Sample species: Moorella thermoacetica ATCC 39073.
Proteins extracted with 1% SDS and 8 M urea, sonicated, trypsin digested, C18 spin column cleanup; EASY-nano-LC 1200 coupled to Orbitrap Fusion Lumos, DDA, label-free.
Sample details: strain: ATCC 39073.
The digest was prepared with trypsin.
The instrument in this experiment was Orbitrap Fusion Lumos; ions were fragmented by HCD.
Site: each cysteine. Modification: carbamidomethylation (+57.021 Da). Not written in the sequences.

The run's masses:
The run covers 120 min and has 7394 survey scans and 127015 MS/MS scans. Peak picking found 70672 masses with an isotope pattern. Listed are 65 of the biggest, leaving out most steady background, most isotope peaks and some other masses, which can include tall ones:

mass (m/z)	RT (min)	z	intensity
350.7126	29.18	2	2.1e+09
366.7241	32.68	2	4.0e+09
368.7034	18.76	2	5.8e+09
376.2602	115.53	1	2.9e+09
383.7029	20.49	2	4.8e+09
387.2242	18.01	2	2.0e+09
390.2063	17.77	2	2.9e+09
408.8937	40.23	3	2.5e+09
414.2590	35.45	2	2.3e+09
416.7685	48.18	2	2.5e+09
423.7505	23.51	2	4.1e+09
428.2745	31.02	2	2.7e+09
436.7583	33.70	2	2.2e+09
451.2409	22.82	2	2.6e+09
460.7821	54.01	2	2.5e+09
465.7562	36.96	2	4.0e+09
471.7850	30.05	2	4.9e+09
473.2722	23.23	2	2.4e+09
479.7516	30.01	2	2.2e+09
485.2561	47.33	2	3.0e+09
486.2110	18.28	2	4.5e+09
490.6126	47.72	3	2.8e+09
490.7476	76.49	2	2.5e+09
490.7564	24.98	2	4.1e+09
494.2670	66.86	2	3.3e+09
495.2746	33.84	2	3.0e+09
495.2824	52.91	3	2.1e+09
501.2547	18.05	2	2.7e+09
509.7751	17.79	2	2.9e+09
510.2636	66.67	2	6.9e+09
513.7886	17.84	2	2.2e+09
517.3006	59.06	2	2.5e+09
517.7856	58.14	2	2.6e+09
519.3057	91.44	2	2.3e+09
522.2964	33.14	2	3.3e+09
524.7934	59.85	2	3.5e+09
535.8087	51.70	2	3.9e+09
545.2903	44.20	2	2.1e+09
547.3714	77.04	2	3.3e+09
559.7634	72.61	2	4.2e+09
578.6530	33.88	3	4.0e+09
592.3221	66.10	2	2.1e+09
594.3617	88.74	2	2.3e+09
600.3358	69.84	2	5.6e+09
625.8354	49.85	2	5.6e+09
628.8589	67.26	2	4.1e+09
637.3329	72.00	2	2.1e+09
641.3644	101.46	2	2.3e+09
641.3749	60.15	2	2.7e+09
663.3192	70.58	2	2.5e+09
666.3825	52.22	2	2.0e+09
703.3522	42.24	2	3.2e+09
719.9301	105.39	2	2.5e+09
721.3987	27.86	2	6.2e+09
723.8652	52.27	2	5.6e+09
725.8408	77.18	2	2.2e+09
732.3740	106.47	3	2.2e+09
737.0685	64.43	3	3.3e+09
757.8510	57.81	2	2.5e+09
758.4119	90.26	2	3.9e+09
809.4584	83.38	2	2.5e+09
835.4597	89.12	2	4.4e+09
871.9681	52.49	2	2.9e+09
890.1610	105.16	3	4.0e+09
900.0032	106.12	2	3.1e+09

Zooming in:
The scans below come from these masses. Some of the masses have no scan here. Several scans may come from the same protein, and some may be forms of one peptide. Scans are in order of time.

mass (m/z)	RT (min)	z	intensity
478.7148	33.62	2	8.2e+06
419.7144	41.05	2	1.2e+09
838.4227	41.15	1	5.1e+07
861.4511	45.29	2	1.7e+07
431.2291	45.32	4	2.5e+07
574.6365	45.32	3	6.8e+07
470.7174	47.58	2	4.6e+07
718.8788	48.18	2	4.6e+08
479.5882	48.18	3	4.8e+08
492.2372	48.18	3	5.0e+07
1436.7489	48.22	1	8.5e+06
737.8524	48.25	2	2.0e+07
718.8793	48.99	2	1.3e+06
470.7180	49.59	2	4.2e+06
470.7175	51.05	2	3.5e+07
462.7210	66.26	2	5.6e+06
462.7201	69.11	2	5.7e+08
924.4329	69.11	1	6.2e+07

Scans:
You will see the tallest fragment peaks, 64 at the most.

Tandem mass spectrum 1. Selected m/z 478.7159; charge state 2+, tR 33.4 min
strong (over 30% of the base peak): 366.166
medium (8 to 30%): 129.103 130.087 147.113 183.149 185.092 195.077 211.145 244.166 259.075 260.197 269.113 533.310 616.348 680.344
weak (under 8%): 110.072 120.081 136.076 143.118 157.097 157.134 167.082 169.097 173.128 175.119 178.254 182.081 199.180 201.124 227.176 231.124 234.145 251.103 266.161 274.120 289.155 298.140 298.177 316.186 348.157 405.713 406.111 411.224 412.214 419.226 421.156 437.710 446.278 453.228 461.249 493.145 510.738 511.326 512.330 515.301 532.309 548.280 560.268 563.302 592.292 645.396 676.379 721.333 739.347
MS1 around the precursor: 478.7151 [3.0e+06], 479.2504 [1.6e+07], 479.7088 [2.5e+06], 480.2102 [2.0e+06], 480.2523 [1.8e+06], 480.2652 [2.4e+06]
Fragment assignments:
| m/z | ion |
|---|---|
| 147.113 | y1 |
| 129.103 | y1-H2O |
| 259.075 | b2-H2O |
| 130.087 | y1-NH3 |
| 680.344 | y5 |
| 260.197 | y2 |
| 533.310 | y4 |
| 616.348 | y5-CH4SO |
| 446.278 | y3 |
| 515.301 | y4-H2O |
| 406.111 | b3-H2O |
| 493.145 | b4-H2O |
Best hit: EM(ox)M(ox)SWLK, very high
Likely interfering peptide: KHPAEILLINASK, 3+, precursor 478.62. Ions: y2 234.145, b2 266.161, y4 419.226, y5 532.309, y6 645.396, b6 676.379

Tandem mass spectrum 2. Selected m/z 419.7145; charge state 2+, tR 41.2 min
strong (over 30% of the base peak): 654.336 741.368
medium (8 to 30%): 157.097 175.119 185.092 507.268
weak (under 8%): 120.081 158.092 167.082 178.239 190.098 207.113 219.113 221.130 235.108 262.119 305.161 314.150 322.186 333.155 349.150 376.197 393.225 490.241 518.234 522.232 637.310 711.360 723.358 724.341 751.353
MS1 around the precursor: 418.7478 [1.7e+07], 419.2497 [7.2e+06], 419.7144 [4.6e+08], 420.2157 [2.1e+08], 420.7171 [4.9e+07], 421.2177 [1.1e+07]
Fragment assignments:
| m/z | ion |
|---|---|
| 741.368 | y6 |
| 654.336 | y5 |
| 157.097 | a2 |
| 507.268 | y4 |
| 185.092 | b2 |
| 175.119 | y1 |
| 120.081 | imm(F) |
| 393.225 | y3 |
| 305.161 | y2-NH3 |
| 723.358 | y6-H2O |
| 490.241 | y4-NH3 |
| 724.341 | y6-NH3 |
| 167.082 | b2-H2O |
| 333.155 | FNA internal |
| 349.150 | SFN internal |
| 207.113 | SF-CO internal |
| 322.186 | y2 |
| 158.092 | y1-NH3 |
| 376.197 | y3-NH3 |
| 637.310 | y5-NH3 |
| 314.150 | b3-H2O |
| 262.119 | FN internal |
| 235.108 | SF internal |
| 219.113 | AF internal |
Best hit: PSFNAFR, very high

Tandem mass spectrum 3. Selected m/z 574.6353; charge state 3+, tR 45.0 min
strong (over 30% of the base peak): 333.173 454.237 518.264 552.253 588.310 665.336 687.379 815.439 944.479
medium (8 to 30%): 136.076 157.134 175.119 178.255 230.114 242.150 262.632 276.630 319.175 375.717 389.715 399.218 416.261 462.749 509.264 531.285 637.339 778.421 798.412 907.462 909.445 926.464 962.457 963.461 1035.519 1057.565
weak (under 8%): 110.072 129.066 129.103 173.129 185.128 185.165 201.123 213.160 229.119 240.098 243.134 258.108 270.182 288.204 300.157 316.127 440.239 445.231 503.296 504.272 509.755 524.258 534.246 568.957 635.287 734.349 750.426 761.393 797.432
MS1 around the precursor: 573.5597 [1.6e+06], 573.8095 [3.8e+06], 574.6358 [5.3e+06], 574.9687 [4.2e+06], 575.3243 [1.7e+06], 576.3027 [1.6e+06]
Fragment assignments:
| m/z | ion |
|---|---|
| 588.310 | y5 |
| 552.253 | b4 |
| 665.336 | b5 |
| 944.479 | y8 |
| 687.379 | y6 |
| 333.173 | b5^2 |
| 518.264 | b8^2 |
| 454.237 | b7^2 |
| 815.439 | y7 |
| 907.462 | b7 |
| 416.261 | y3 |
| 389.715 | b6^2 |
| 778.421 | b6 |
| 276.630 | b4^2 |
| 798.412 | y7-NH3 |
| 175.119 | y1 |
| 637.339 | a5 |
| 1057.565 | y9 |
| 1035.519 | b8 |
| 926.464 | y8-H2O |
| 399.218 | y7-H2O^2 |
| 531.285 | y4 |
| 242.150 | QL internal |
| 509.264 | b8-H2O^2 |
| 230.114 | EQ-CO internal |
| 110.072 | imm(H) |
| 240.098 | EQ-H2O internal |
| 750.426 | a6 |
| 568.957 | precursor-NH3^3 |
| 288.204 | y2 |
| 258.108 | EQ internal |
| 524.258 | a4 |
| 243.134 | IE internal |
| 534.246 | b4-H2O |
| 797.432 | y7-H2O |
| 445.231 | b7-H2O^2 |
| 509.755 | b8-NH3^2 |
| 761.393 | b6-NH3 |
Best hit: EREHLIEQVGDQLR, very high

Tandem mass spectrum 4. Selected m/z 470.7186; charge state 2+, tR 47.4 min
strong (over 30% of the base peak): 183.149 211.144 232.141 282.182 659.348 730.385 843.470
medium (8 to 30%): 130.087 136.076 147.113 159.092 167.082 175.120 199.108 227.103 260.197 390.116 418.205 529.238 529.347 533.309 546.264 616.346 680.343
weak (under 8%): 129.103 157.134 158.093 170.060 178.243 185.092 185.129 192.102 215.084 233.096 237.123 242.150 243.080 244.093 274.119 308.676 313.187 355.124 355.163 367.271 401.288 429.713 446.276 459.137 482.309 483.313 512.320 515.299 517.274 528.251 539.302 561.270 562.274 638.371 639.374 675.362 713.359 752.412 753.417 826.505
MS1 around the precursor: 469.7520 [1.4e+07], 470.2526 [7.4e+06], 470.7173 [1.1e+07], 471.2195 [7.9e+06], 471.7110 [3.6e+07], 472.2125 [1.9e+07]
Relative to scan 1, the neutral mass is about 15.99 Da lighter. Recurring here: that scan's y1, y2, y3, y4 and y5.
Fragment assignments:
| m/z | ion |
|---|---|
| 533.309 | y4 |
| 147.113 | y1 |
| 260.197 | y2 |
| 390.116 | b3-H2O |
| 680.343 | y5 |
| 159.092 | imm(W) |
| 616.346 | y5-CH4SO |
| 130.087 | y1-NH3 |
| 129.103 | y1-H2O |
| 515.299 | y4-H2O |
| 446.276 | y3 |
| 233.096 | a2 |
| 243.080 | b2-H2O |
Best hit: EMM(ox)SWLK, high

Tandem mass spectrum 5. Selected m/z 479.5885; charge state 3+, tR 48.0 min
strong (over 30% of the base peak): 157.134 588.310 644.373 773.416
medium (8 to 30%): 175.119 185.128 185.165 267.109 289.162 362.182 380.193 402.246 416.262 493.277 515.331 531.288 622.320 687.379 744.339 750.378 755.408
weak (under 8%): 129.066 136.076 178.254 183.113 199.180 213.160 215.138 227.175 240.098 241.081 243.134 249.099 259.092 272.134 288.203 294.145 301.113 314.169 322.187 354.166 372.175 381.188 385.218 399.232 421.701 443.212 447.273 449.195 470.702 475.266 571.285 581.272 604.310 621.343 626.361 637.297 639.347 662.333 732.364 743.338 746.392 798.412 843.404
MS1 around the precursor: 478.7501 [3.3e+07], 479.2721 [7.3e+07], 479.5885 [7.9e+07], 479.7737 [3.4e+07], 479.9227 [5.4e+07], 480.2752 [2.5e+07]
Relative to scan 3, the neutral mass is about 285.14 Da lighter. Shared peaks include that scan's y1, y2, y3, y4, y5 and y6. Moved by the same mass: that scan's b4 to 267.109 (b2 here), b5 to 380.193 (b3 here), b6 to 493.277 (b4 here), b7 to 622.320 (b5 here), b8 to 750.378 (b6 here).
Fragment assignments:
| m/z | ion |
|---|---|
| 588.310 | y5 |
| 380.193 | b3 |
| 750.378 | b6 |
| 622.320 | b5 |
| 416.262 | y3 |
| 687.379 | y6 |
| 493.277 | b4 |
| 175.119 | y1 |
| 267.109 | b2 |
| 531.288 | y4 |
| 362.182 | b3-H2O |
| 249.099 | b2-H2O |
| 475.266 | b4-H2O |
| 288.203 | y2 |
| 604.310 | b5-H2O |
| 732.364 | b6-H2O |
| 243.134 | IE internal |
| 399.232 | y3-NH3 |
| 301.113 | GDQ internal |
| 215.138 | IE-CO internal |
| 199.180 | LI-CO internal |
| 798.412 | y7-NH3 |
| 571.285 | y5-NH3 |
| 227.175 | LI internal |
Best hit: EHLIEQVGDQLR, very high

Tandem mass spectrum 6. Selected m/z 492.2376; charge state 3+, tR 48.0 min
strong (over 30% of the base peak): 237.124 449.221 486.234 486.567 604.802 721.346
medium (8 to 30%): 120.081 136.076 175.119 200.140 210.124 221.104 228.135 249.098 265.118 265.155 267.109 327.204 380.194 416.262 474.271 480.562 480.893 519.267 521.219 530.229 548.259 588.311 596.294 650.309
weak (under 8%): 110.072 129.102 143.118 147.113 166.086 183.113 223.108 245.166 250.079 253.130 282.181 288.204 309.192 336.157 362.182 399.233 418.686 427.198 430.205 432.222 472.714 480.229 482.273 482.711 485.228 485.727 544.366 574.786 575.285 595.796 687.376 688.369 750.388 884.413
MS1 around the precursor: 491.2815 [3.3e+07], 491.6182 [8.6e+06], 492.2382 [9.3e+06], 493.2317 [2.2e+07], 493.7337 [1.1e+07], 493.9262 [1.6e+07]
Against scan 5, the neutral mass is about 37.95 Da heavier. Recurring here: scan 5's b2, b3, y1, y2, y3, y5 and y6.
Fragment assignments:
| m/z | ion |
|---|---|
| 486.567 | precursor-NH3^3 |
| 486.234 | precursor-H2O^3 |
| 604.802 | y10^2 |
| 449.221 | y11^3 |
| 175.119 | y1 |
| 416.262 | y3 |
| 249.098 | b2-H2O |
| 228.135 | QV internal |
| 548.259 | y9^2 |
| 200.140 | QV-CO internal |
| 267.109 | b2 |
| 380.194 | b3 |
| 588.311 | y5 |
| 596.294 | y10-NH3^2 |
| 521.219 | b9-H2O^2 |
| 530.229 | b9^2 |
| 362.182 | b3-H2O |
| 472.714 | b8^2 |
| 687.376 | y6 |
| 595.796 | y10-H2O^2 |
| 110.072 | imm(H) |
| 482.711 | y8-H2O^2 |
| 288.204 | y2 |
| 399.233 | y3-NH3 |
Best hit: EHLIEQVGDQLR + a calcium ion in place of two protons (+37.947 Da) (site open), high

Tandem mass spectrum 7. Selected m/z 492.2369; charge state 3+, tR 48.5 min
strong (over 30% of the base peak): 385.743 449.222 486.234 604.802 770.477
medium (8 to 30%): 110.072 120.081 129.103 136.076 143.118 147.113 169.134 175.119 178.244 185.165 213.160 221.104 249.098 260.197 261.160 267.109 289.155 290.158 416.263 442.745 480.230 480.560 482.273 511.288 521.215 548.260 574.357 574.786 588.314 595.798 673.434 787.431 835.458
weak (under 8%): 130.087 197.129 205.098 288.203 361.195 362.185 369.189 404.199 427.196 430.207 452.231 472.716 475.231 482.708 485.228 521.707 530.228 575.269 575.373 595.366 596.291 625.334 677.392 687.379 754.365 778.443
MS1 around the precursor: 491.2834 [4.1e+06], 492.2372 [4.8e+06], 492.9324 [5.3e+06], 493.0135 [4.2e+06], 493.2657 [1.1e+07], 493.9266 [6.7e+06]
Same precursor as scan 6 and at about the same time. Recurring here: scan 6's y1, y2, y3, y5, y6, y9^2, y10^2 and y11^3.
Fragment assignments:
| m/z | ion |
|---|---|
| 486.234 | precursor-H2O^3 |
| 449.222 | y11^3 |
| 604.802 | y10^2 |
| 175.119 | y1 |
| 548.260 | y9^2 |
| 249.098 | b2-H2O |
| 416.263 | y3 |
| 521.215 | b9-H2O^2 |
| 588.314 | y5 |
| 267.109 | b2 |
| 110.072 | imm(H) |
| 595.798 | y10-H2O^2 |
| 482.708 | y8-H2O^2 |
| 530.228 | b9^2 |
| 362.185 | b3-H2O |
| 596.291 | y10-NH3^2 |
| 521.707 | b9-NH3^2 |
| 687.379 | y6 |
| 472.716 | b8^2 |
| 288.203 | y2 |
Best hit: EHLIEQVGDQLR and a calcium ion in place of two protons (+37.947 Da), position not fixed by the fragments, high

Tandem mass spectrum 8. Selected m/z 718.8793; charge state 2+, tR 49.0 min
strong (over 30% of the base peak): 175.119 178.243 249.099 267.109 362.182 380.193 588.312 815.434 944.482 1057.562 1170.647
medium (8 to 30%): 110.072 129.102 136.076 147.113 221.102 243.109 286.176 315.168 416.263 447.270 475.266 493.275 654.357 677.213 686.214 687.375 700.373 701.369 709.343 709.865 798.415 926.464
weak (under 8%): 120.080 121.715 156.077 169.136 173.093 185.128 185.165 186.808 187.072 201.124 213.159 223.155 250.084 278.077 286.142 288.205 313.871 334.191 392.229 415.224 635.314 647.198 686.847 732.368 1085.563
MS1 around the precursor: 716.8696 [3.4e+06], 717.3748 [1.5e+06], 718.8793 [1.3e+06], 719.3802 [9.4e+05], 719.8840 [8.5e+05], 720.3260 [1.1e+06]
Same neutral mass as scan 5, at another charge. The peaks in common include that scan's b2, b3, b4, y1, y2, y3, y5 and y6.
Fragment assignments:
| m/z | ion |
|---|---|
| 267.109 | b2 |
| 944.482 | y8 |
| 1057.562 | y9 |
| 1170.647 | y10 |
| 380.193 | b3 |
| 249.099 | b2-H2O |
| 815.434 | y7 |
| 588.312 | y5 |
| 362.182 | b3-H2O |
| 175.119 | y1 |
| 687.375 | y6 |
| 416.263 | y3 |
| 110.072 | imm(H) |
| 709.865 | precursor-H2O^2 |
| 798.415 | y7-NH3 |
| 475.266 | b4-H2O |
| 654.357 | y11^2 |
| 926.464 | y8-H2O |
| 493.275 | b4 |
| 732.368 | b6-H2O |
| 288.205 | y2 |
Best hit: EHLIEQVGDQLR, very high

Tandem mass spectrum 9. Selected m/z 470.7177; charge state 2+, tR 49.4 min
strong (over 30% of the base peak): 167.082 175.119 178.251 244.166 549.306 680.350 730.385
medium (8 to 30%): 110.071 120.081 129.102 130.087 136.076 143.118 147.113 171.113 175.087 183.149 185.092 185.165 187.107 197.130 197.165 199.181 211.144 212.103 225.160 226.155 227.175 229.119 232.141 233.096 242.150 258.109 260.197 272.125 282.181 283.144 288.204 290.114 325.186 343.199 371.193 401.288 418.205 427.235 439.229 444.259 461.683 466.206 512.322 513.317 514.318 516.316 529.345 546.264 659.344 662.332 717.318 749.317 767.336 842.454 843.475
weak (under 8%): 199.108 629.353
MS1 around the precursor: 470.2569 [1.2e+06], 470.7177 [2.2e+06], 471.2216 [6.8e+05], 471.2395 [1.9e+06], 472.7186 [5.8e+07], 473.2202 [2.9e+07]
Same precursor as scan 4, but 2 min later. Shared peaks include scan 4's y1, y2 and y5.
Fragment assignments:
| m/z | ion |
|---|---|
| 680.350 | y5 |
| 129.102 | y1-H2O |
| 147.113 | y1 |
| 260.197 | y2 |
| 233.096 | a2 |
| 130.087 | y1-NH3 |
| 662.332 | y5-H2O |
Best hit: EMM(ox)SWLK, moderate; or EMMSW(ox)LK, very low
The doubt is over which residue is modified.
Likely interfering peptide: NVHDVDSLQLIR, 3+, precursor 470.26. Ions: y1 175.119, y2 288.204, y3 401.288, b4 466.206, y4 529.345, b7 767.336

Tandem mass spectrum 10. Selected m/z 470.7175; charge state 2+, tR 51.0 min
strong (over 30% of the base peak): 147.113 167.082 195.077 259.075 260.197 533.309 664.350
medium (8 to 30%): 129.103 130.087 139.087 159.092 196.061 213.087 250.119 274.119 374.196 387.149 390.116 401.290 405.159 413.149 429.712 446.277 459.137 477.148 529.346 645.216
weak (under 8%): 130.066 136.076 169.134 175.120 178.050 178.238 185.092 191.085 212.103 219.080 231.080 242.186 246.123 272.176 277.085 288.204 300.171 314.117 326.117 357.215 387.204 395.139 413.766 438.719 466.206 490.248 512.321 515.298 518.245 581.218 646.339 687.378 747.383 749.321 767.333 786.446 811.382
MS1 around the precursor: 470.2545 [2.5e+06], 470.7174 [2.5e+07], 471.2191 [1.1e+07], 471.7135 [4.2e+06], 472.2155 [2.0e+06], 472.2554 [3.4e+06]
Same precursor as scan 4, but 4 min later. A modification may sit on another residue here, which would move the fragments between the two sites. Shared peaks include that scan's y1, y2, y3 and y4.
Fragment assignments:
| m/z | ion |
|---|---|
| 664.350 | y5 |
| 259.075 | b2-H2O |
| 533.309 | y4 |
| 260.197 | y2 |
| 147.113 | y1 |
| 130.087 | y1-NH3 |
| 446.277 | y3 |
| 387.149 | MSW-H2O internal |
| 405.159 | MSW internal |
| 274.119 | SW internal |
| 129.103 | y1-H2O |
| 159.092 | imm(W) |
| 477.148 | b4-H2O |
| 213.087 | b2-CH4SO |
| 390.116 | b3-H2O |
| 277.085 | b2 |
| 272.176 | WL-CO internal |
| 646.339 | y5-H2O |
| 387.204 | SWL internal |
| 242.186 | y2-H2O |
| 219.080 | MS internal |
| 518.245 | MSWL internal |
| 811.382 | y6 |
| 438.719 | precursor-CH4SO^2 |
| 747.383 | y6-CH4SO |
| 191.085 | MS-CO internal |
| 300.171 | WL internal |
| 246.123 | SW-CO internal |
| 515.298 | y4-H2O |
Best hit: EM(ox)MSWLK, very high
Likely interfering peptide: NVHDVDSLQLIR, 3+, precursor 470.26. Ions: y1 175.120, y2 288.204, y3 401.290, b4 466.206, y4 529.346, b7 767.333

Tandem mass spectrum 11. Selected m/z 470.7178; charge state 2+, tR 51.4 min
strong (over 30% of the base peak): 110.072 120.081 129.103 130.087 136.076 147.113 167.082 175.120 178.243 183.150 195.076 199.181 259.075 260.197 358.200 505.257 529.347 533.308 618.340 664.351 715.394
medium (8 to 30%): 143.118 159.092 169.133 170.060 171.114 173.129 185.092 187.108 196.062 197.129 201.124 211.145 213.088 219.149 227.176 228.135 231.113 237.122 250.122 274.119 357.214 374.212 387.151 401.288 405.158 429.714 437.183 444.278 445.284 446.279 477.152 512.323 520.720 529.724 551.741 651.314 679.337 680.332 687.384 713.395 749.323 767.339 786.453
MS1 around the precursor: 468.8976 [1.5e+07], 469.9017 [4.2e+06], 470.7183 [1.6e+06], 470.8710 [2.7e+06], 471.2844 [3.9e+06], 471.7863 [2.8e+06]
The same precursor as scan 10 and at about the same time. Recurring here: that scan's y1, y2, y3, y4 and y5.
Fragment assignments:
| m/z | ion |
|---|---|
| 664.351 | y5 |
| 533.308 | y4 |
| 259.075 | b2-H2O |
| 147.113 | y1 |
| 260.197 | y2 |
| 130.087 | y1-NH3 |
| 129.103 | y1-H2O |
| 446.279 | y3 |
| 159.092 | imm(W) |
| 387.151 | MSW-H2O internal |
| 405.158 | MSW internal |
| 213.088 | b2-CH4SO |
| 477.152 | b4-H2O |
Best hit: EM(ox)MSWLK, very high

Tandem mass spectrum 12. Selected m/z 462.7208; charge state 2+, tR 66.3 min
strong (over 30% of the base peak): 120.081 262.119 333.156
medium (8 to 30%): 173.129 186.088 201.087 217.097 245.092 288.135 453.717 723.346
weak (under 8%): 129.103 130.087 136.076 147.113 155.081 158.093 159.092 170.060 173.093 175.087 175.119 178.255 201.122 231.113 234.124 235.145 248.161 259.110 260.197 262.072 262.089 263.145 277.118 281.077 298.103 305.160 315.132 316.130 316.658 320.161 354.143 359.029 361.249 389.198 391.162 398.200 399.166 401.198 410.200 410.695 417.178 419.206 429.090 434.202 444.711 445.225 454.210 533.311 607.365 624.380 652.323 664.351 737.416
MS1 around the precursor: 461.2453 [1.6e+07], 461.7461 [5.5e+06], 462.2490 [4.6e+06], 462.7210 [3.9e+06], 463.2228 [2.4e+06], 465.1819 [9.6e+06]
Against scan 10, the neutral mass is about 15.99 Da lighter. Recurring here: that scan's y1, y2, y4 and y5.
Fragment assignments:
| m/z | ion |
|---|---|
| 453.717 | precursor-H2O^2 |
| 398.200 | y6^2 |
| 159.092 | imm(W) |
| 454.210 | precursor-NH3^2 |
| 147.113 | y1 |
| 129.103 | y1-H2O |
| 533.311 | y4 |
| 260.197 | y2 |
| 389.198 | y6-H2O^2 |
| 130.087 | y1-NH3 |
| 664.351 | y5 |
Best hit: EMMSWLK, high

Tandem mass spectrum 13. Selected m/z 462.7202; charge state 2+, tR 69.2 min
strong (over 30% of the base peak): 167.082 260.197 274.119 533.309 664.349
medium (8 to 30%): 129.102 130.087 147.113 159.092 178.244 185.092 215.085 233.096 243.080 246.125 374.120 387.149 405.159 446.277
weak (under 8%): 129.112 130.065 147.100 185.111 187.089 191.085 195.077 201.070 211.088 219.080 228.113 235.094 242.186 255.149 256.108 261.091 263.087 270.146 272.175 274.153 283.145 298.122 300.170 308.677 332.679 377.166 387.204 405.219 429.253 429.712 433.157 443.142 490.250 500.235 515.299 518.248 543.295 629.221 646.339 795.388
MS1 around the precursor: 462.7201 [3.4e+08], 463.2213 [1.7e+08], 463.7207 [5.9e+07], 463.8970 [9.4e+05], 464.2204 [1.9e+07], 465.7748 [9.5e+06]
The same precursor as scan 12, but 3 min later. Recurring here: that scan's y1, y2, y4 and y5.
Fragment assignments:
| m/z | ion |
|---|---|
| 533.309 | y4 |
| 664.349 | y5 |
| 260.197 | y2 |
| 274.119 | SW internal |
| 147.113 | y1 |
| 446.277 | y3 |
| 233.096 | a2 |
| 159.092 | imm(W) |
| 387.149 | MSW-H2O internal |
| 405.159 | MSW internal |
| 130.087 | y1-NH3 |
| 129.102 | y1-H2O |
| 374.120 | b3-H2O |
| 243.080 | b2-H2O |
| 246.125 | SW-CO internal |
| 646.339 | y5-H2O |
| 272.175 | WL-CO internal |
| 795.388 | y6 |
| 242.186 | y2-H2O |
| 387.204 | SWL internal |
| 191.085 | MS-CO internal |
| 261.091 | b2 |
| 219.080 | MS internal |
| 518.248 | MSWL internal |
| 300.170 | WL internal |
| 332.679 | y5^2 |
| 515.299 | y4-H2O |
| 201.070 | MS-H2O internal |
| 256.108 | SW-H2O internal |
| 235.094 | MM-CO internal |
| 429.253 | y3-NH3 |
| 263.087 | MM internal |
Best hit: EMMSWLK, very high

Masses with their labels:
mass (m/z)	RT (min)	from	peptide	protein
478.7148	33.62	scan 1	EM(ox)M(ox)SWLK	ilvC
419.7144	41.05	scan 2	PSFNAFR	ilvC
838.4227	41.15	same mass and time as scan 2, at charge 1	PSFNAFR	ilvC
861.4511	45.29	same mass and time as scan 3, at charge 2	EREHLIEQVGDQLR	ilvC
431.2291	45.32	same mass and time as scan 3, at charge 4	EREHLIEQVGDQLR	ilvC
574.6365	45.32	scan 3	EREHLIEQVGDQLR	ilvC
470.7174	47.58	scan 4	EMM(ox)SWLK	ilvC
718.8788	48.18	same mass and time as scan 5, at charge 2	EHLIEQVGDQLR	ilvC
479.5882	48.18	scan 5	EHLIEQVGDQLR	ilvC
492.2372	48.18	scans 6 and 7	EHLIEQVGDQLR plus a calcium ion in place of two protons (+37.947 Da), site not determined	ilvC
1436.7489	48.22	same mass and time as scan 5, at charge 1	EHLIEQVGDQLR	ilvC
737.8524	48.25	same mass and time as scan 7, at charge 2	EHLIEQVGDQLR, carrying a calcium ion in place of two protons (+37.947 Da) at an undetermined site	ilvC
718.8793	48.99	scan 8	EHLIEQVGDQLR	ilvC
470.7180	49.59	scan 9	EMM(ox)SWLK (site uncertain)	ilvC
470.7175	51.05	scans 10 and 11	EM(ox)MSWLK	ilvC
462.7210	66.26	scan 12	EMMSWLK	ilvC
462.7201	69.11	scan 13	EMMSWLK	ilvC
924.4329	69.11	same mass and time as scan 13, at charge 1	EMMSWLK	ilvC

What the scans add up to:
- Scans 1, 2, 3, 4, 5, 6, 7, 8, 9, 10, 11, 12 and 13: 4 peptides of Ketol-acid reductoisomerase (NADP(+)) (ilvC, Q2RIS6). These scans cover residues 300-306 and 309-329 of its 330 residues.